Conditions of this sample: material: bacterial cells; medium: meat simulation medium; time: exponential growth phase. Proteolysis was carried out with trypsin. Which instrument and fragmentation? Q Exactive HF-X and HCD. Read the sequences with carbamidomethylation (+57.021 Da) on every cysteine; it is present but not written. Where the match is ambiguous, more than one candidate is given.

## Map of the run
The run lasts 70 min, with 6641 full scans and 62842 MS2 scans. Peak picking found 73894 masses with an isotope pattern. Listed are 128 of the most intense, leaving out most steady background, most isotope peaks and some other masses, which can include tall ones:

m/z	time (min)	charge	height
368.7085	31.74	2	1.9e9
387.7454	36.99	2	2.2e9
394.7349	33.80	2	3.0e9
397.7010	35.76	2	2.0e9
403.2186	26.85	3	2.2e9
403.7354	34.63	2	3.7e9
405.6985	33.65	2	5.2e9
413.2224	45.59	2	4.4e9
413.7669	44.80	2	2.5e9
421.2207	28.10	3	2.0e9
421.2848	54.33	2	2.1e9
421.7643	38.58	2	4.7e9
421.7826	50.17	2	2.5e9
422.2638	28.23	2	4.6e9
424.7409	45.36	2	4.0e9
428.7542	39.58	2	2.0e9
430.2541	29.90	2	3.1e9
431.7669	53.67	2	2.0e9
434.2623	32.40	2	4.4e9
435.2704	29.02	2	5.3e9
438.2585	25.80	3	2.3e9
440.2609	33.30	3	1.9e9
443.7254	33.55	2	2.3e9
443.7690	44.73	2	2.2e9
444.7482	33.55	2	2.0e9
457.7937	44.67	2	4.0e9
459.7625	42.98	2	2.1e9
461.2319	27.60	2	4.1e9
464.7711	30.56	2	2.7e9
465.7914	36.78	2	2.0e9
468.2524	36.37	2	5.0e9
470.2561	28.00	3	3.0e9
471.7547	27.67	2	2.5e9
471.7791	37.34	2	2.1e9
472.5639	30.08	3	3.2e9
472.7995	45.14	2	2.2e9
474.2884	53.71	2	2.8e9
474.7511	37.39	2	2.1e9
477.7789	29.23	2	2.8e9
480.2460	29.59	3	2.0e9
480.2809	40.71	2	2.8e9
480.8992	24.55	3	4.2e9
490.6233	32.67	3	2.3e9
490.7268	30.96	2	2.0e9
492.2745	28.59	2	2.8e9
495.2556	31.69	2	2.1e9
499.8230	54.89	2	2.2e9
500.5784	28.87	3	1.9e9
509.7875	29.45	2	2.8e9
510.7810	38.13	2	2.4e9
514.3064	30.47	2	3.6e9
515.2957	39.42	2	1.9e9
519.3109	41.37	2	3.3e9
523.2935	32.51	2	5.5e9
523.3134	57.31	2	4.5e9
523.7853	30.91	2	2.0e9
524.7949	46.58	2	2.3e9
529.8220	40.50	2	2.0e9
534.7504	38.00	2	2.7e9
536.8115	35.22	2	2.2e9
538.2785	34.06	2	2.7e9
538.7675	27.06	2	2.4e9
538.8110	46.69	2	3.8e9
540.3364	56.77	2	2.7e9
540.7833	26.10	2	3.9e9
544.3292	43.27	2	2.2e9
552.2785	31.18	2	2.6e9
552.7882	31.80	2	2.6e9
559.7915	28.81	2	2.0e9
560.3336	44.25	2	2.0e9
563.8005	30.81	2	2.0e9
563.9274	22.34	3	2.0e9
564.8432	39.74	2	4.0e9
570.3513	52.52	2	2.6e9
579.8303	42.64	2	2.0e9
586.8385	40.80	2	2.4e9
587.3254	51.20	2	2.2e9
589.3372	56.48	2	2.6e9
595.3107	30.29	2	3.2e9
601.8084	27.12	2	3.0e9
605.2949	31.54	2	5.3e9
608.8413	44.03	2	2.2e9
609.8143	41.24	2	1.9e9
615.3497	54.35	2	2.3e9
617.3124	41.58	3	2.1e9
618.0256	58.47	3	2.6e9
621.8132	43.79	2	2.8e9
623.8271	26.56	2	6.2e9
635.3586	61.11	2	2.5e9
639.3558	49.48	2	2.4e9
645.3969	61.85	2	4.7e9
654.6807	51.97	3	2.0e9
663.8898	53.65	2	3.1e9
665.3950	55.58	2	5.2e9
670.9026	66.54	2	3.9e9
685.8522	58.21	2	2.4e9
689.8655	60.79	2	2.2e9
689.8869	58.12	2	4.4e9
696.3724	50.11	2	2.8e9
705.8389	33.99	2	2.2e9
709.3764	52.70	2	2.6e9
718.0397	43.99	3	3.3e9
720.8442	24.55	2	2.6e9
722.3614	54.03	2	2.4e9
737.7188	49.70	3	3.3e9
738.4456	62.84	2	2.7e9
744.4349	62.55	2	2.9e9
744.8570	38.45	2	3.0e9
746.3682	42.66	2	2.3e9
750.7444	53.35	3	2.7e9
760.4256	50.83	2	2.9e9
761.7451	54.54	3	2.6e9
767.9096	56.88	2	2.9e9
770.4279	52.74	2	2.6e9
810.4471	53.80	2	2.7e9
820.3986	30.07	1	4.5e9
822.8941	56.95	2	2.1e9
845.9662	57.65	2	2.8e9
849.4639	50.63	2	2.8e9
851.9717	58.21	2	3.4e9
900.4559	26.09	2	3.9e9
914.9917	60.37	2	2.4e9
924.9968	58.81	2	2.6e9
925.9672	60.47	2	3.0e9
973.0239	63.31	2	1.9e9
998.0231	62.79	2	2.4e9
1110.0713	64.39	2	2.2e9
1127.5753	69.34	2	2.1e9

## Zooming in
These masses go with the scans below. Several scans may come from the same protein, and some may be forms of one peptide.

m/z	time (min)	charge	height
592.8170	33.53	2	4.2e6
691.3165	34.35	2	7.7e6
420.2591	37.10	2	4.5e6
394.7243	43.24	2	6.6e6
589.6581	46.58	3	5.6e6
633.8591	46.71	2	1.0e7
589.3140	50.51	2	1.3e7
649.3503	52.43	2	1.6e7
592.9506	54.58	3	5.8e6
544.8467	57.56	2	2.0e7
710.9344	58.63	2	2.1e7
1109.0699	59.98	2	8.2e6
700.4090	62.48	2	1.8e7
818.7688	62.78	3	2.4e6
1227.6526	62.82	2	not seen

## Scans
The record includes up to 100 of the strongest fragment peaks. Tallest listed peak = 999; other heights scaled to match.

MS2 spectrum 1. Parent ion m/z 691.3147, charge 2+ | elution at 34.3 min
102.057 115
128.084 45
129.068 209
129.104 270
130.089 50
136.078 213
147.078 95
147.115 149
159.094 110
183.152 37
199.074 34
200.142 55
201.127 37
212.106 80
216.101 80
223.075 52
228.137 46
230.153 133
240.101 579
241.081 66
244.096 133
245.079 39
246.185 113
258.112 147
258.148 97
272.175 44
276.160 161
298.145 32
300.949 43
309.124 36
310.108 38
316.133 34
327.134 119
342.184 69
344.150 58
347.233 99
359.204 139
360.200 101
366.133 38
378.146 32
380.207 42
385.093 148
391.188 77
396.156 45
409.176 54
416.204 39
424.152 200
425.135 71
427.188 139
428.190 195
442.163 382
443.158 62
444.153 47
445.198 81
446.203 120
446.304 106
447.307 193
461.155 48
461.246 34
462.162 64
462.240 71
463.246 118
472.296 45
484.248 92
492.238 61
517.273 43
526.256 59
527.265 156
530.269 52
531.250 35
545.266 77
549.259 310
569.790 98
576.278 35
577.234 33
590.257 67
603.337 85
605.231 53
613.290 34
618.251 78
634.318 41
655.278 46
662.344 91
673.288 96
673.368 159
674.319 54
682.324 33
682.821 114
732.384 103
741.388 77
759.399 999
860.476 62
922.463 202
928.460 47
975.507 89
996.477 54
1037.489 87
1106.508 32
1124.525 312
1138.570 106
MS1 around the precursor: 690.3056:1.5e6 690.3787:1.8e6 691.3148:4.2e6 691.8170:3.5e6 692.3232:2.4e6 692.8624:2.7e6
Explained peaks: 147.115 is y1, 276.160 is y2, 391.188 is y3, 492.238 is y4, 549.259 is y5, 662.344 is y6, 759.399 is y7, 380.207 is y7^2, 922.463 is y8, 1037.489 is y9, 1124.525 is y10, 258.112 is b2, 129.104 is y1-18, 130.089 is y1-17, 258.148 is y2-18, 531.250 is y5-18, 741.388 is y7-18, 1106.508 is y10-18, 240.101 is b2-18, 327.134 is b3-18, 442.163 is b4-18, 605.231 is b5-18, 102.057 is a1, 216.101 is int(QS), 245.079 is int(DE), 366.133 is int(SDY), 484.248 is int(PLGTD), 613.290 is int(PLGTDE), 136.078 is Y immonium
Peptide matches: {"EQSDYPLGTDEK": "highly likely, 90%"}
From: 3'-5' exonuclease DinG (dinG, A0AAW9K8G3)
Probable co-eluting peptide: NEYDKEMLSPR [z=2] - 244.096 is b2, 272.175 is y2, 472.296 is y4, 603.337 is y5, 732.384 is y6, 860.476 is y7, 975.507 is y8, 1138.570 is y9

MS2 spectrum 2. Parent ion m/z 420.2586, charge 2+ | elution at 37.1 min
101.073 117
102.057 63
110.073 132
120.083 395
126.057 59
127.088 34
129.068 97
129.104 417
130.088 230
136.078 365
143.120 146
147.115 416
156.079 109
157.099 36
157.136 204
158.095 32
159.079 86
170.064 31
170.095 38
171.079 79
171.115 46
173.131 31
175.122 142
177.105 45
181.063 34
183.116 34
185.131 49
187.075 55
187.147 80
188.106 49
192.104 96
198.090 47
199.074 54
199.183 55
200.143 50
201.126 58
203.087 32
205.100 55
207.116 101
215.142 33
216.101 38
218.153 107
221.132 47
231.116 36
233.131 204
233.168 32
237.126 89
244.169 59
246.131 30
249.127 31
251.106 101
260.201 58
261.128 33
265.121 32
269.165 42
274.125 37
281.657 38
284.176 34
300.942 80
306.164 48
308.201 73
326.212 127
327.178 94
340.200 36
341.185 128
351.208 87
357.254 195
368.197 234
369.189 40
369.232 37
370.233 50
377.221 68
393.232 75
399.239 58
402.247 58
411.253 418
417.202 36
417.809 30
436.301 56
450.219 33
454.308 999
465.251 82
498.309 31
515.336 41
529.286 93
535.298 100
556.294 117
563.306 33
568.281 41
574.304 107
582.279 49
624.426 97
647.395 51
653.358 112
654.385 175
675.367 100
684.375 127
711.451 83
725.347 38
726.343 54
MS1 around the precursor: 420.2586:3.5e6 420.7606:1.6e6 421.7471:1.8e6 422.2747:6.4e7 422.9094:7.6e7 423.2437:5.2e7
Explained peaks: 147.115 is y1, 260.201 is y2, 357.254 is y3, 454.308 is y4, 711.451 is y7, 216.101 is b2, 129.104 is y1-18, 130.088 is y1-17, 436.301 is y4-18, 198.090 is b2-18, 199.074 is b2-17, 368.197 is b4-18, 465.251 is b5-18, 101.073 is a1, 188.106 is a2, 411.253 is precursor-18^2, 308.201 is int(LPP)
Peptide matches: {"QSGLPPLK": "almost certain, 99%"}
From: 3'-5' exonuclease DinG (dinG, A0AAW9K8G3)

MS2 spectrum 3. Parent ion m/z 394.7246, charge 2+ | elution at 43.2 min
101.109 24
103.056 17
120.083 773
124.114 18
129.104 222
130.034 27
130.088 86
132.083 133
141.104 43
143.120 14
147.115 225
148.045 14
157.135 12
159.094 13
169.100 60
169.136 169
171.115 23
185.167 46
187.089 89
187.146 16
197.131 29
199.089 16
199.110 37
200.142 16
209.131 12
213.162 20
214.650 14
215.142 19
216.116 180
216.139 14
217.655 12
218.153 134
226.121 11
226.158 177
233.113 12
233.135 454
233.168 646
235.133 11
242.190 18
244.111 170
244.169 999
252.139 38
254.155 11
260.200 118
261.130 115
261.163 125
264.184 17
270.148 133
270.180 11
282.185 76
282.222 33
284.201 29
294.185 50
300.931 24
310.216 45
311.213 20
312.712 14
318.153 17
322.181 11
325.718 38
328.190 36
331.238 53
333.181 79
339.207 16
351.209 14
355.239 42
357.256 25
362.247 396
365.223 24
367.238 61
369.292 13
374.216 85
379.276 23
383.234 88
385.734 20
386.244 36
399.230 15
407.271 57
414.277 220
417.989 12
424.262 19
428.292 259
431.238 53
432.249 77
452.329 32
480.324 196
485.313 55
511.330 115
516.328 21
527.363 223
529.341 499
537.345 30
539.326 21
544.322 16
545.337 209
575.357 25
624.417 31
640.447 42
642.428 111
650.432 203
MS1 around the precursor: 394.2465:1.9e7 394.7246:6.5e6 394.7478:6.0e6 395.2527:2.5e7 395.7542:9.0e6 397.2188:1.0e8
Explained peaks: 147.115 is y1, 218.153 is y2, 333.181 is y3, 432.249 is y4, 545.337 is y5, 244.111 is b2, 129.104 is y1-18, 130.088 is y1-17, 200.142 is y2-18, 216.116 is a2, 101.109 is K immonium, 159.094 is W immonium
Peptide matches: {"GWLVDAK": "highly likely, 90%"}
From: 3'-5' exonuclease DinG (dinG, A0AAW9K8G3)
Probable co-eluting peptide: M(+15.99)LIGIPK [z=2] - 244.169 is y2, 261.130 is b2, 357.256 is y3, 374.216 is b3, 414.277 is y4, 431.238 is b4, 527.363 is y5, 544.322 is b5, 640.447 is y6

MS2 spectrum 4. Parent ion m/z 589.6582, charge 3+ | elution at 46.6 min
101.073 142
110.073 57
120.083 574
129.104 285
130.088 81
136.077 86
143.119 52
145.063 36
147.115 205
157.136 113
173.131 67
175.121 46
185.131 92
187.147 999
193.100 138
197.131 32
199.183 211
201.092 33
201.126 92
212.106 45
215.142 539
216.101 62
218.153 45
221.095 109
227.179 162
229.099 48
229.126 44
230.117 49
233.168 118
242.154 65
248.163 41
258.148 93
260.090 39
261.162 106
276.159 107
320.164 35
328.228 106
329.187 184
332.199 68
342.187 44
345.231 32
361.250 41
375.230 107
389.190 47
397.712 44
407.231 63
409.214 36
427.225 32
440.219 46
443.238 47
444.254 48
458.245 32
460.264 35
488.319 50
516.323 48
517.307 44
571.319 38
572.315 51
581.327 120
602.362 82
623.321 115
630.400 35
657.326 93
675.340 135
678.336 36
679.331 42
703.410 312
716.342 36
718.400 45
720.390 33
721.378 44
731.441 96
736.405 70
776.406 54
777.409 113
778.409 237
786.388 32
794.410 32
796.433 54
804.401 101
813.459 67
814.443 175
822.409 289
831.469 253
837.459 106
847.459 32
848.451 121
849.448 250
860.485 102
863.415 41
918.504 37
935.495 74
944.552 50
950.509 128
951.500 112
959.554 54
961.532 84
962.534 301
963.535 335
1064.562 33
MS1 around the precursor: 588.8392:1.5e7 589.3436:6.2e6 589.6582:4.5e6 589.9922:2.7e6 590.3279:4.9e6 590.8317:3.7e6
Explained peaks: 147.115 is y1, 276.159 is y2, 375.230 is y3, 488.319 is y4, 602.362 is y5, 703.410 is y6, 831.469 is y7, 944.552 is y8, 444.254 is b4, 675.340 is b7, 822.409 is b8, 935.495 is b9, 129.104 is y1-18, 130.088 is y1-17, 258.148 is y2-18, 813.459 is y7-18, 814.443 is y7-17, 407.231 is y7-18^2, 427.225 is b4-17, 657.326 is b7-18, 804.401 is b8-18, 794.410 is a8, 260.090 is int(DSG), 329.187 is int(TNL), 101.073 is Q immonium, 120.083 is F immonium
Peptide matches: {"SKLDSGSFLQTNLVEK with an M+1 precursor": "almost certain, 98%"}
From: 3'-5' exonuclease DinG (dinG, A0AAW9K8G3)

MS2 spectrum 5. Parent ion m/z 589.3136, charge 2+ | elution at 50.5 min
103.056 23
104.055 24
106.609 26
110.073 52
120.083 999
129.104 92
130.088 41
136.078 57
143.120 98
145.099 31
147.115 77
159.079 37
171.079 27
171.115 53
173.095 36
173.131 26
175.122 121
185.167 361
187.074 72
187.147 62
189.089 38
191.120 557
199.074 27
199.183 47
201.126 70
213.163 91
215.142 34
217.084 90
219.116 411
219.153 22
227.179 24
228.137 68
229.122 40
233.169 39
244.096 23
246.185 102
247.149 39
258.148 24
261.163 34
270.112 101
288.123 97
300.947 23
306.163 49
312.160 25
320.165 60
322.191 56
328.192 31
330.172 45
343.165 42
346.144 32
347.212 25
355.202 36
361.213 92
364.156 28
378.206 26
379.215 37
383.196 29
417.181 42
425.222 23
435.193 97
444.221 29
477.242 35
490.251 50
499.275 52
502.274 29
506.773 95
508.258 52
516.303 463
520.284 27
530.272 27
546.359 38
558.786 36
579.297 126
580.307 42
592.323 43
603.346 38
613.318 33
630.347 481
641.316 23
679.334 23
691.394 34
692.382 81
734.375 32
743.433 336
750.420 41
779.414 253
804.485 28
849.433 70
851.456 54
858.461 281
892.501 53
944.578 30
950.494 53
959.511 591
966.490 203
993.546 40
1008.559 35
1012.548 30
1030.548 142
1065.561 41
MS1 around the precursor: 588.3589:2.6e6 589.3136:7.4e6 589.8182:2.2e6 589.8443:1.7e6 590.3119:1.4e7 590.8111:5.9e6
Explained peaks: 175.122 is y1, 306.163 is y2, 516.303 is y4, 630.347 is y5, 743.433 is y6, 858.461 is y7, 959.511 is y8, 1030.548 is y9, 219.116 is b2, 320.165 is b3, 435.193 is b4, 499.275 is y4-17, 613.318 is y5-17, 506.773 is y9-18^2, 417.181 is b4-18, 530.272 is b5-18, 191.120 is a2, 580.307 is precursor-18^2, 145.099 is int(AT-28), 173.095 is int(AT), 189.089 is int(TD-28), 199.074 is int(TD-18), 201.126 is int(DI-28), 217.084 is int(TD), 228.137 is int(IN), 229.122 is int(DI), 312.160 is int(TDI-18), 330.172 is int(TDI), 343.165 is int(DIN), 104.055 is M immonium, 120.083 is F immonium
Peptide matches: {"FATDINPLMR": "almost certain, 99%"}
From: 3'-5' exonuclease DinG (dinG, A0AAW9K8G3)
Probable co-eluting peptide: GETLSLAEFGR [z=2] - 187.074 is b2, 288.123 is b3, 379.215 is y3, 508.258 is y4, 579.297 is y5, 692.382 is y6, 779.414 is y7, 892.501 is y8, 993.546 is y9

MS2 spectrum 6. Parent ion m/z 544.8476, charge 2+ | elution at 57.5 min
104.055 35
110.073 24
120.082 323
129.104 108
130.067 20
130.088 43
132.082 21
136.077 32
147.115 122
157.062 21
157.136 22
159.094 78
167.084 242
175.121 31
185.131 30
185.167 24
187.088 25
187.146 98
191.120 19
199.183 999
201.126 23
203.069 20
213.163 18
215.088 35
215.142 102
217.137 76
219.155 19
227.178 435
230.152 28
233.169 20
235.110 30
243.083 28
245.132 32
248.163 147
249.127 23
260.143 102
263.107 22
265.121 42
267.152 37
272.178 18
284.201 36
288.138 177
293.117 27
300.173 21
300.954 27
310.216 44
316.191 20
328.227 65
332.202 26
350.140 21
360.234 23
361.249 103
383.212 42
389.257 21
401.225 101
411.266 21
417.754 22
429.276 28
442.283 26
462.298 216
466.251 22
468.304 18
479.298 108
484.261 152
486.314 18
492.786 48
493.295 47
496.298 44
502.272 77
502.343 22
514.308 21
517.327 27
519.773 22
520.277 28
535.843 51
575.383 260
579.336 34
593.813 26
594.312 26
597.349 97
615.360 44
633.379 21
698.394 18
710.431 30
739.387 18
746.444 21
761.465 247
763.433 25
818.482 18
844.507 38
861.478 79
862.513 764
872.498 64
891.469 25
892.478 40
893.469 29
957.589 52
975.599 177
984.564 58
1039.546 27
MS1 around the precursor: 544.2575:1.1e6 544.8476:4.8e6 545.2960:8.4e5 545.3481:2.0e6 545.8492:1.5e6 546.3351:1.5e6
Explained peaks: 147.115 is y1, 248.163 is y2, 361.249 is y3, 462.298 is y4, 575.383 is y5, 761.465 is y6, 862.513 is y7, 975.599 is y8, 227.178 is b2, 328.227 is b3, 514.308 is b4, 129.104 is y1-18, 130.088 is y1-17, 230.152 is y2-18, 844.507 is y7-18, 957.589 is y8-18, 479.298 is y8-18^2, 310.216 is b3-18, 496.298 is b4-18, 710.431 is b6-18, 199.183 is a2, 486.314 is a4, 535.843 is precursor-18^2, 187.146 is int(LT-28), 215.142 is int(LT), 260.143 is int(TW-28), 272.178 is int(WL-28), 288.138 is int(TW), 300.173 is int(WL), 316.191 is int(TIT), 383.212 is int(LTW-18), 401.225 is int(LTW), 429.276 is int(LTIT), 502.272 is int(TWLT), 159.094 is W immonium
Peptide matches: {"ILTWLTITK": "almost certain, 99%"}
From: 3'-5' exonuclease DinG (dinG, A0AAW9K8G3)

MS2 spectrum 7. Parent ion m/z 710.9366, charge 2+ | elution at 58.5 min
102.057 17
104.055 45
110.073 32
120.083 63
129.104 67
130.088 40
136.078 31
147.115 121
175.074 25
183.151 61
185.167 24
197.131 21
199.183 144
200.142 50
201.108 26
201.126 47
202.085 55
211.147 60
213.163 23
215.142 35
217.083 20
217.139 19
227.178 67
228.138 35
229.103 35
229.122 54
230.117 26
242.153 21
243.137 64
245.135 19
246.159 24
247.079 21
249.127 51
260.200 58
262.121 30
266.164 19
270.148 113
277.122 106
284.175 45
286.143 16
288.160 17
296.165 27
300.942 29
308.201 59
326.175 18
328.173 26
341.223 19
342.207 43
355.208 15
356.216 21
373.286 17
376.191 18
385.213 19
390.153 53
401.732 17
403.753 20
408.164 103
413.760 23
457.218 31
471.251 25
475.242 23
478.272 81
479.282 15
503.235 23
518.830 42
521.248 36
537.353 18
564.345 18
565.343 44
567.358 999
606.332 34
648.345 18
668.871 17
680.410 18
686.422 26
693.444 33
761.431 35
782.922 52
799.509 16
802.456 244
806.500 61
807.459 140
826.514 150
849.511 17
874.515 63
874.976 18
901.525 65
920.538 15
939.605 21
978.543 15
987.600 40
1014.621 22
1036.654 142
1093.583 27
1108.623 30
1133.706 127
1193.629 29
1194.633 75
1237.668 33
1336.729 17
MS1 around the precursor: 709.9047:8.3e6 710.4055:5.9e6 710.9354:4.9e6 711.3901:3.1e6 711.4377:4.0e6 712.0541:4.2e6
Explained peaks: 147.115 is y1, 260.200 is y2, 373.286 is y3, 826.514 is y7, 413.760 is y7^2, 939.605 is y8, 1036.654 is y9, 518.830 is y9^2, 1133.706 is y10, 567.358 is y10^2, 175.074 is b2, 288.160 is b3, 385.213 is b4, 129.104 is y1-18, 130.088 is y1-17, 270.148 is b3-18, 308.201 is int(LPP), 341.223 is int(NLL), 648.345 is int(PPLPEN), 680.410 is int(PENLLI), 102.057 is E immonium
Peptide matches: {"SSLPPLPENLLIK": "almost certain, 99%"}
From: 3'-5' exonuclease DinG (dinG, A0AAW9K8G3)

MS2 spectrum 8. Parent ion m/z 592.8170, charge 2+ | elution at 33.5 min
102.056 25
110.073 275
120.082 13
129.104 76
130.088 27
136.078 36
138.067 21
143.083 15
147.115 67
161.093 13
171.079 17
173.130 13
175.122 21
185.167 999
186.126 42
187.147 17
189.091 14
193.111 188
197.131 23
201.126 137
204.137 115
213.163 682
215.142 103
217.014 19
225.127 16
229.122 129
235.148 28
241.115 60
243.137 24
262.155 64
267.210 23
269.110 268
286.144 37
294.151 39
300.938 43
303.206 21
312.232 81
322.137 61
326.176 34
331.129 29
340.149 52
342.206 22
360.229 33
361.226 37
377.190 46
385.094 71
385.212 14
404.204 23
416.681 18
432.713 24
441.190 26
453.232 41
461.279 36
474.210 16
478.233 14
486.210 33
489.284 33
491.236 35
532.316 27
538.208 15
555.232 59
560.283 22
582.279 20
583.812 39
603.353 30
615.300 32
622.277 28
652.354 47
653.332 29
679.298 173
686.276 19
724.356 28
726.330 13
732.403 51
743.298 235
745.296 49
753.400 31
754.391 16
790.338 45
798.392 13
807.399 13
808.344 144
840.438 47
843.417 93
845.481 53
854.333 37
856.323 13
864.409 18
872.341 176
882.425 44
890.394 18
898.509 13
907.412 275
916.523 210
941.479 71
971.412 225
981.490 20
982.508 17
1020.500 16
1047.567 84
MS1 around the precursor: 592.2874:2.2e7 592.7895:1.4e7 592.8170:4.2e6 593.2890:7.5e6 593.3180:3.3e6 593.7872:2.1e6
Explained peaks: 147.115 is y1, 204.137 is y2, 303.206 is y3, 360.229 is y4, 461.279 is y5, 532.316 is y6, 603.353 is y7, 732.403 is y8, 845.481 is y9, 916.523 is y10, 1047.567 is y11, 269.110 is b2, 340.149 is b3, 453.232 is b4, 582.279 is b5, 724.356 is b7, 882.425 is b9, 981.490 is b10, 129.104 is y1-18, 130.088 is y1-17, 186.126 is y2-18, 898.509 is y10-18, 322.137 is b3-18, 807.399 is b8-18, 404.204 is b8-18^2, 864.409 is b9-18, 432.713 is b9-18^2, 1020.500 is b11-18, 241.115 is a2, 583.812 is precursor-18^2, 385.212 is int(AIEA), 102.056 is E immonium, 110.073 is H immonium
Peptide matches: {"HMAIEAATGVGK": "almost certain, 99%"}
From: 3'-5' exonuclease DinG (dinG, A0AAW9K8G3)
Probable co-eluting peptide: VIVEGMNM(+15.99)M(+15.99)K [z=2] - 213.163 is b2, 294.151 is y2, 312.232 is b3, 441.190 is y3, 555.232 is y4, 686.276 is y5, 743.298 is y6, 872.341 is y7, 971.412 is y8

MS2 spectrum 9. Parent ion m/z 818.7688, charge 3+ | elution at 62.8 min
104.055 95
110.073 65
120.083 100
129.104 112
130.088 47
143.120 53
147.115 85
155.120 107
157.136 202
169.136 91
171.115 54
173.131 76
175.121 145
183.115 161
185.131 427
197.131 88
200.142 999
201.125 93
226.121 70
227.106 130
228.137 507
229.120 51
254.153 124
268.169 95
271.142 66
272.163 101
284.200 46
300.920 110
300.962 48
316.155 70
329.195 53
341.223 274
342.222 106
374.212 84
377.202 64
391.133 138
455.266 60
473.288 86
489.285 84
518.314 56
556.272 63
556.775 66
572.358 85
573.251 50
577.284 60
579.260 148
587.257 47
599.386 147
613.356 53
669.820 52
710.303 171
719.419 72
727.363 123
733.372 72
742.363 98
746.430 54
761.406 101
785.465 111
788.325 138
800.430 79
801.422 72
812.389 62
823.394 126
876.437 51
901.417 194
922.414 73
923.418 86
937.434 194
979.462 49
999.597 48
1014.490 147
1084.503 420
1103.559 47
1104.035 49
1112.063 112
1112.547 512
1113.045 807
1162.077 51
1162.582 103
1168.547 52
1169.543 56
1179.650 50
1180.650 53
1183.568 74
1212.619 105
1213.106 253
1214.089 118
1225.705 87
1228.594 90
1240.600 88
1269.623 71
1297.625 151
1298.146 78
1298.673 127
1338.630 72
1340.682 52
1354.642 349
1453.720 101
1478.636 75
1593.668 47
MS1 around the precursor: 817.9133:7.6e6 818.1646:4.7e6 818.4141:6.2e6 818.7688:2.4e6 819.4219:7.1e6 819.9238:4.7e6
Explained peaks: 147.115 is y1, 599.386 is y5, 785.465 is y6, 999.597 is y8, 1225.705 is y10, 613.356 is y10^2, 788.325 is b6, 901.417 is b7, 1014.490 is b8, 1228.594 is b10, 129.104 is y1-18, 130.088 is y1-17, 110.073 is H immonium
Peptide matches: {"HQEYTEILVDPETIWPLEIK with an M+1 precursor": "highly likely, 85%"}
From: 3'-5' exonuclease DinG (dinG, A0AAW9K8G3)

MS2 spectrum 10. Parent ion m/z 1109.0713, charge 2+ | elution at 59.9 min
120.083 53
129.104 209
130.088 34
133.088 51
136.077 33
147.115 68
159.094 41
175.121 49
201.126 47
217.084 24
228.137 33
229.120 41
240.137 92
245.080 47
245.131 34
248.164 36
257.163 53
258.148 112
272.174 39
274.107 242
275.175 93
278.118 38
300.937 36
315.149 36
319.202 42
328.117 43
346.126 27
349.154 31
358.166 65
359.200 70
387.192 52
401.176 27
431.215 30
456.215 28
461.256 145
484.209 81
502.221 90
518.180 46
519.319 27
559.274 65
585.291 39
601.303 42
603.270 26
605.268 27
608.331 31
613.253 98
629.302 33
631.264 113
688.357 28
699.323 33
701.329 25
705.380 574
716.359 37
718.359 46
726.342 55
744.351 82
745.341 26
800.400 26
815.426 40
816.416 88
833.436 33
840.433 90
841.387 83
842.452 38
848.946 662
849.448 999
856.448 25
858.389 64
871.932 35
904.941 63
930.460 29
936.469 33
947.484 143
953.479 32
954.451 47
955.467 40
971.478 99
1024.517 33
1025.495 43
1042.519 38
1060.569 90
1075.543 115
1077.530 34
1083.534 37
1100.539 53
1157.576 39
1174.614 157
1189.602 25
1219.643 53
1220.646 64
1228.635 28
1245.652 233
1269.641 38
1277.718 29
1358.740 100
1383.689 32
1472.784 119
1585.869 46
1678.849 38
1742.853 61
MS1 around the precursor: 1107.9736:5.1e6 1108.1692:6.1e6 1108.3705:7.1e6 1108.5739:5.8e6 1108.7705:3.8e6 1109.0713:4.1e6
Explained peaks: 147.115 is y1, 275.175 is y2, 461.256 is y3, 608.331 is y4, 705.380 is y5, 833.436 is y6, 947.484 is y7, 1060.569 is y8, 1174.614 is y9, 1245.652 is y10, 1358.740 is y11, 1472.784 is y12, 1585.869 is y13, 274.107 is b3, 387.192 is b4, 502.221 is b5, 631.264 is b6, 744.351 is b7, 858.389 is b8, 971.478 is b9, 1042.519 is b10, 1269.641 is b12, 1383.689 is b13, 129.104 is y1-18, 130.088 is y1-17, 257.163 is y2-18, 258.148 is y2-17, 688.357 is y5-17, 816.416 is y6-17, 930.460 is y7-17, 1228.635 is y10-17, 848.946 is y14-18^2, 849.448 is y14-17^2, 484.209 is b5-18, 613.253 is b6-18, 726.342 is b7-18, 954.451 is b9-17, 1025.495 is b10-17, 359.200 is a4, 603.270 is a6, 716.359 is a7, 201.126 is int(DI-28), 217.084 is int(DE-28), 228.137 is int(LN), 229.120 is int(DI), 245.080 is int(DE), 245.131 is int(PF), 315.149 is int(WQ), 358.166 is int(IDE), 431.215 is int(PFW), 559.274 is int(QPFW), 120.083 is F immonium, 159.094 is W immonium
Peptide matches: {"TGDIDELNLANLNQPFWQK with an M+1 precursor": "almost certain, 99%"}
From: 3'-5' exonuclease DinG (dinG, A0AAW9K8G3)

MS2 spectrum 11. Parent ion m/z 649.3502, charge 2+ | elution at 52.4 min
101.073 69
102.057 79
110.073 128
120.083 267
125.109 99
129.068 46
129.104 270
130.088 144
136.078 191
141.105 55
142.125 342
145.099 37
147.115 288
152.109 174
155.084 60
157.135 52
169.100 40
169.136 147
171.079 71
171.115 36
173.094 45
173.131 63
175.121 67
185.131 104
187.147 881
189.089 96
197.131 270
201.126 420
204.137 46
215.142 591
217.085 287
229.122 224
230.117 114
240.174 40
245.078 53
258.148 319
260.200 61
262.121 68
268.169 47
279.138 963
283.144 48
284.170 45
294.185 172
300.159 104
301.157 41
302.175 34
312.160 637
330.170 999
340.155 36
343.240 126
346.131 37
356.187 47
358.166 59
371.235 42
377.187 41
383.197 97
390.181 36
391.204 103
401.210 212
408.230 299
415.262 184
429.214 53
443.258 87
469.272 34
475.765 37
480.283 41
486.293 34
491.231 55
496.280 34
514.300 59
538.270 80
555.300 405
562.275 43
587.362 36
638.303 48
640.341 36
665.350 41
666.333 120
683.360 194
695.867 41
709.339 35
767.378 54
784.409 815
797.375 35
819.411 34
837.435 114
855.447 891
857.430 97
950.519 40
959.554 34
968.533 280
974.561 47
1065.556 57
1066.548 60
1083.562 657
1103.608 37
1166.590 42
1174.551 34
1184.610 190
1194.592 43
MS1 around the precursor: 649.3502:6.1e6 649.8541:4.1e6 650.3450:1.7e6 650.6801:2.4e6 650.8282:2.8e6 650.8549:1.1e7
Explained peaks: 147.115 is y1, 294.185 is y2, 408.230 is y3, 555.300 is y4, 683.360 is y5, 784.409 is y6, 855.447 is y7, 968.533 is y8, 1083.562 is y9, 1184.610 is y10, 215.142 is b2, 330.170 is b3, 443.258 is b4, 514.300 is b5, 129.104 is y1-18, 130.088 is y1-17, 391.204 is y3-17, 538.270 is y4-17, 666.333 is y5-17, 767.378 is y6-17, 837.435 is y7-18, 950.519 is y8-18, 475.765 is y8-18^2, 1065.556 is y9-18, 1166.590 is y10-18, 197.131 is b2-18, 312.160 is b3-18, 496.280 is b5-18, 187.147 is a2, 302.175 is a3, 415.262 is a4, 640.341 is precursor-18^2, 145.099 is int(AT-28), 155.084 is int(AT-18), 157.135 is int(LA-28), 173.094 is int(AT), 185.131 is int(LA), 189.089 is int(TD-28), 201.126 is int(DL-28), 217.085 is int(TD), 229.122 is int(DL), 230.117 is int(TQ), 262.121 is int(FN), 283.144 is int(ATQ-18), 300.159 is int(DLA), 301.157 is int(ATQ), 377.187 is int(TQF), 390.181 is int(QFN), 401.210 is int(TDLA), 491.231 is int(TQFN), 101.073 is Q immonium, 120.083 is F immonium
Peptide matches: {"LTDLATQFNFK": "almost certain, 99%"}
From: 3'-5' exonuclease DinG (dinG, A0AAW9K8G3)

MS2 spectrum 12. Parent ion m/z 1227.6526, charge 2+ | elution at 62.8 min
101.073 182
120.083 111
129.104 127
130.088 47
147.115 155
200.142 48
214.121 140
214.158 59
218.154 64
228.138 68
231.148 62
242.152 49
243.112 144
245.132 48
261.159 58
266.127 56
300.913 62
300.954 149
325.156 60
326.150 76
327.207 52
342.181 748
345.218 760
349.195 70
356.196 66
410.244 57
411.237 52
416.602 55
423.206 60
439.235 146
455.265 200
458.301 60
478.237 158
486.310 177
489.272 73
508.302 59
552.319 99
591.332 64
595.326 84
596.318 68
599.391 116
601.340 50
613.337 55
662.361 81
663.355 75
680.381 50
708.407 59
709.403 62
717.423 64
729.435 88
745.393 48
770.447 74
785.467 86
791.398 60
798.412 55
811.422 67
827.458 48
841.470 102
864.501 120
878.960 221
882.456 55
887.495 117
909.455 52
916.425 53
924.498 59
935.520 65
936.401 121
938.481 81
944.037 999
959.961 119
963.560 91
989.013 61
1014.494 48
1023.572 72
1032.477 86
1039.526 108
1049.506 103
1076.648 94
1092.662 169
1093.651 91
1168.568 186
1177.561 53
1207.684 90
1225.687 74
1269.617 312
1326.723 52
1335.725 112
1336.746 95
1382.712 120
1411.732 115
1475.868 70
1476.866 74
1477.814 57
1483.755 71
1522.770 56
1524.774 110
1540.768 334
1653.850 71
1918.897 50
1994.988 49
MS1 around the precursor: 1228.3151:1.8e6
Explained peaks: 147.115 is y1, 599.391 is y5, 785.467 is y6, 1225.687 is y10, 613.337 is y10^2, 266.127 is b2, 1014.494 is b8, 129.104 is y1-18, 130.088 is y1-17, 1207.684 is y10-18, 662.361 is y11-17^2, 101.073 is Q immonium
Peptide matches: {"HQEYTEILVDPETIWPLEIK with an M+1 precursor": "about even, 40%"}
From: 3'-5' exonuclease DinG (dinG, A0AAW9K8G3), if the peptide is right

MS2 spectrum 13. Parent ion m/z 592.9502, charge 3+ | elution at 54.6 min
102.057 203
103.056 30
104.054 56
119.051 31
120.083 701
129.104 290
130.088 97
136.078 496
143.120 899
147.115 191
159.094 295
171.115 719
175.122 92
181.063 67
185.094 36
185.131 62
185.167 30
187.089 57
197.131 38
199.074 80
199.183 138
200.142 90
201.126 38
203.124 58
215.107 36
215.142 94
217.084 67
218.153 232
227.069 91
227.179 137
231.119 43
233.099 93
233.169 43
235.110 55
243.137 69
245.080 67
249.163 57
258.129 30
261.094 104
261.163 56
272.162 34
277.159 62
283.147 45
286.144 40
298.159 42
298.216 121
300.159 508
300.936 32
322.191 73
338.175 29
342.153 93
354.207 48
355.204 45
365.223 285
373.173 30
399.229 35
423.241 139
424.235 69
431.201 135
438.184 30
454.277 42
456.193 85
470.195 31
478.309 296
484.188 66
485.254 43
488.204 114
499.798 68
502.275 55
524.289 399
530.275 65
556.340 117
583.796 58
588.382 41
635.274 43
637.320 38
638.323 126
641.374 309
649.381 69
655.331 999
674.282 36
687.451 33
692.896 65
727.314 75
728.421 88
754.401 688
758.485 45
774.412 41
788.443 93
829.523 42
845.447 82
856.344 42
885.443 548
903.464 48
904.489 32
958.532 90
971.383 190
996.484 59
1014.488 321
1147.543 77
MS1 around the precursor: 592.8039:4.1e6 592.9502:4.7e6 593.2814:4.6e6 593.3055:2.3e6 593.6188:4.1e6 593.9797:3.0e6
Explained peaks: 147.115 is y1, 218.153 is y2, 365.223 is y3, 478.309 is y4, 641.374 is y5, 788.443 is y6, 903.464 is y7, 1147.543 is y9, 638.323 is y10^2, 245.080 is b2, 129.104 is y1-18, 130.088 is y1-17, 200.142 is y2-18, 201.126 is y2-17, 227.069 is b2-18, 484.188 is b4-18, 727.314 is b6-18, 971.383 is b8-18, 102.057 is a1, 217.084 is a2, 488.204 is int(KDED), 120.083 is F immonium, 136.078 is Y immonium, 159.094 is W immonium
Peptide matches: {"EDAWKDEDFYLFAK": "almost certain, 99%"}
From: 3'-5' exonuclease DinG (dinG, A0AAW9K8G3)
Probable co-eluting peptide: GLEMVMTTFR [z=2] - 171.115 is b2, 175.122 is y1, 300.159 is b3, 322.191 is y2, 423.241 is y3, 431.201 is b4, 524.289 is y4, 530.275 is b5, 655.331 is y5, 754.401 is y6, 885.443 is y7, 1014.488 is y8

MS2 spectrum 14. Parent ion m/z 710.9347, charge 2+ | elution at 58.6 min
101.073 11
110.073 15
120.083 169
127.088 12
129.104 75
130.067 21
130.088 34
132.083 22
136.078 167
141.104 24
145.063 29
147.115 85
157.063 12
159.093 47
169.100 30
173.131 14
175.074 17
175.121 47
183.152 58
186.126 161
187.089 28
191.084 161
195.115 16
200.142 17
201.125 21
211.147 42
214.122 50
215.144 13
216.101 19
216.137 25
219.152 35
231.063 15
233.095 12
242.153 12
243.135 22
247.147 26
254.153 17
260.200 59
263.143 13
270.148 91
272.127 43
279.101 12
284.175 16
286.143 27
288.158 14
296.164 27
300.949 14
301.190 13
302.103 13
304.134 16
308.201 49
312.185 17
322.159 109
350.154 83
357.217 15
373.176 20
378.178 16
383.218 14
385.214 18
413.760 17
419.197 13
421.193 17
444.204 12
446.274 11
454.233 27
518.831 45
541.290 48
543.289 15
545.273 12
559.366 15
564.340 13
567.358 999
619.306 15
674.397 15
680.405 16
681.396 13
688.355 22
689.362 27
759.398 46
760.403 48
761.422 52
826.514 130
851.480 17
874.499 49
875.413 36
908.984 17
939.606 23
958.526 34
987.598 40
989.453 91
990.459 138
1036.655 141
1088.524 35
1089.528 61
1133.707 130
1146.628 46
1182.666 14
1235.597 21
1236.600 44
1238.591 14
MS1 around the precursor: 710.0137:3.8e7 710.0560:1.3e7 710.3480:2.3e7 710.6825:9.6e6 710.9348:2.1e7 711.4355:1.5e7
The same precursor as scan 7 and at about the same time. Shared peaks include that scan's y2, y7, y7^2, y8, y9, y9^2, y10 and y10^2.
Explained peaks: 147.115 is y1, 260.200 is y2, 826.514 is y7, 413.760 is y7^2, 939.606 is y8, 1036.655 is y9, 518.831 is y9^2, 1133.707 is y10, 567.358 is y10^2, 175.074 is b2, 288.158 is b3, 385.214 is b4, 129.104 is y1-18, 130.088 is y1-17, 157.063 is b2-18, 270.148 is b3-18, 674.397 is b7-18, 357.217 is a4, 308.201 is int(LPP), 454.233 is int(LPEN), 680.405 is int(PENLLI)
Peptide matches: {"SSLPPLPENLLIK": "almost certain, 99%"}
From: 3'-5' exonuclease DinG (dinG, A0AAW9K8G3)

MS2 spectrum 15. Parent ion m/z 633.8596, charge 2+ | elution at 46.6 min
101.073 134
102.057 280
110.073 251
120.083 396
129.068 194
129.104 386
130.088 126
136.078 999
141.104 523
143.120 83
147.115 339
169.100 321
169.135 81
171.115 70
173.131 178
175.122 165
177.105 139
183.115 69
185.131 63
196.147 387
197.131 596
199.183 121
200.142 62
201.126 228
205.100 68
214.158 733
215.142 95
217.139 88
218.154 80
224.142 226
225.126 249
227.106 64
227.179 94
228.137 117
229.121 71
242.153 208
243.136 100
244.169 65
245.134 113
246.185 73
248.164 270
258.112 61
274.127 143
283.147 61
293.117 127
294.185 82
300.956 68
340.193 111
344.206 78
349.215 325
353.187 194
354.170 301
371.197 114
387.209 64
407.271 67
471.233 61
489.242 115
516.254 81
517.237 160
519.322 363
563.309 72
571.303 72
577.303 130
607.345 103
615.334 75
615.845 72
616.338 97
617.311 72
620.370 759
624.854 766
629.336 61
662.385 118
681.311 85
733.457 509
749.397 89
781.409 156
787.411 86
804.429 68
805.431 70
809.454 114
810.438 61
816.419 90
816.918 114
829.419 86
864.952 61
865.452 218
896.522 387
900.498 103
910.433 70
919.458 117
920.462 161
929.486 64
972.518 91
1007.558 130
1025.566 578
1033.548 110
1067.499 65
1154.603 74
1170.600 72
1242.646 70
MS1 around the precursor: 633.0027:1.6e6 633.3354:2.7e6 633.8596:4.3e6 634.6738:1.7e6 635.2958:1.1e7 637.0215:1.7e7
Explained peaks: 147.115 is y1, 248.164 is y2, 349.215 is y3, 519.322 is y5, 620.370 is y6, 733.457 is y7, 896.522 is y8, 1025.566 is y9, 242.153 is b2, 371.197 is b3, 129.104 is y1-18, 130.088 is y1-17, 1007.558 is y9-18, 224.142 is b2-18, 225.126 is b2-17, 353.187 is b3-18, 354.170 is b3-17, 516.254 is b4-18, 517.237 is b4-17, 629.336 is b5-18, 787.411 is b7-18, 900.498 is b8-18, 101.073 is a1, 214.158 is a2, 624.854 is precursor-18^2, 143.120 is int(GI-28), 171.115 is int(GI), 197.131 is int(LT-18), 215.142 is int(LT), 243.136 is int(IE), 293.117 is int(EY), 102.057 is E immonium, 136.078 is Y immonium
Peptide matches: {"QIEYLTGITTK": "almost certain, 99%"}
From: 3'-5' exonuclease DinG (dinG, A0AAW9K8G3)

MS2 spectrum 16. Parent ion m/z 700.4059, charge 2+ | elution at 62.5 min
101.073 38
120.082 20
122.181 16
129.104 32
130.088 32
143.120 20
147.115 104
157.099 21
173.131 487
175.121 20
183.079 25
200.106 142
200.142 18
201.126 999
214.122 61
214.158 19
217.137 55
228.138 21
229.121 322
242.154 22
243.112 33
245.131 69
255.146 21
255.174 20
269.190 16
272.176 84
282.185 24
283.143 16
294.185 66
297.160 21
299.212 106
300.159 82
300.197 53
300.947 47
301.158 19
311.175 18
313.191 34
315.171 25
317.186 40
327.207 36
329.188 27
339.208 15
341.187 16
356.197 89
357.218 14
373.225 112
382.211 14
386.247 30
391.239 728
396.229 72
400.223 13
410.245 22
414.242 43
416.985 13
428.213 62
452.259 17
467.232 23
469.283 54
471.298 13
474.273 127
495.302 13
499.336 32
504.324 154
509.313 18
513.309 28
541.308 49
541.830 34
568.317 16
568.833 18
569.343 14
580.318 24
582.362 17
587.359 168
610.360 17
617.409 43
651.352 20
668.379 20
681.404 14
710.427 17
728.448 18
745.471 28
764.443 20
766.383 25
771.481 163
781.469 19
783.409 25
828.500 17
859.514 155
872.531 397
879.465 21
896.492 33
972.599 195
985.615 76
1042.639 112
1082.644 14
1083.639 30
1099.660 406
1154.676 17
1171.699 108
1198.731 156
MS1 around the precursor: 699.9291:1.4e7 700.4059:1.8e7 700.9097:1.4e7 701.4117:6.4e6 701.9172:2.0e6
Explained peaks: 147.115 is y1, 294.185 is y2, 391.239 is y3, 504.324 is y4, 617.409 is y5, 745.471 is y6, 859.514 is y7, 972.599 is y8, 1171.699 is y10, 229.121 is b2, 300.159 is b3, 541.308 is b5, 783.409 is b7, 896.492 is b8, 129.104 is y1-18, 130.088 is y1-17, 728.448 is y6-17, 1083.639 is y9-17, 1154.676 is y10-17, 766.383 is b7-17, 879.465 is b8-17, 201.126 is a2, 513.309 is a5, 200.106 is int(AQ), 200.142 is int(LN-28), 214.158 is int(QL-28), 217.137 is int(PF-28), 228.138 is int(LN), 242.154 is int(QL), 243.112 is int(NQ), 245.131 is int(PF), 313.191 is int(IAQ), 356.197 is int(QLN), 469.283 is int(LNQL), 101.073 is Q immonium, 120.082 is F immonium
Peptide matches: {"DIAQLNQLLPFK": "highly likely, 90%"}
From: 3'-5' exonuclease DinG (dinG, A0AAW9K8G3)

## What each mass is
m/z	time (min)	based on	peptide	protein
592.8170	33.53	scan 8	HMAIEAATGVGK	dinG
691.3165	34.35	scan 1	EQSDYPLGTDEK	dinG
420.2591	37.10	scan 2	QSGLPPLK	dinG
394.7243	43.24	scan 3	GWLVDAK	dinG
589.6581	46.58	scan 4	SKLDSGSFLQTNLVEK with an M+1 precursor	dinG
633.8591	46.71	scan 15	QIEYLTGITTK	dinG
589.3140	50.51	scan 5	FATDINPLMR	dinG
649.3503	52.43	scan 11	LTDLATQFNFK	dinG
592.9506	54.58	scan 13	EDAWKDEDFYLFAK	dinG
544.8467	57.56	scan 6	ILTWLTITK	dinG
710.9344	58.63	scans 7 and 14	SSLPPLPENLLIK	dinG
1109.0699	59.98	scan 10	TGDIDELNLANLNQPFWQK with an M+1 precursor	dinG
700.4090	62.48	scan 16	DIAQLNQLLPFK	dinG
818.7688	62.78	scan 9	HQEYTEILVDPETIWPLEIK with an M+1 precursor	dinG
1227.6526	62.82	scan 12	HQEYTEILVDPETIWPLEIK with an M+1 precursor (only a guess)	dinG, if the peptide is right

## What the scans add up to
- Scans 1, 2, 3, 4, 5, 6, 7, 8, 9, 10, 11, 13, 14, 15 and 16: 14 peptides of 3'-5' exonuclease DinG (dinG, A0AAW9K8G3). These scans cover residues 45-54, 58-68, 110-117, 139-149, 209-221, 240-251, 283-294, 329-340, 378-405, 410-430, 558-577 and 664-679 of its 935 residues. Scan 12 may belong here too.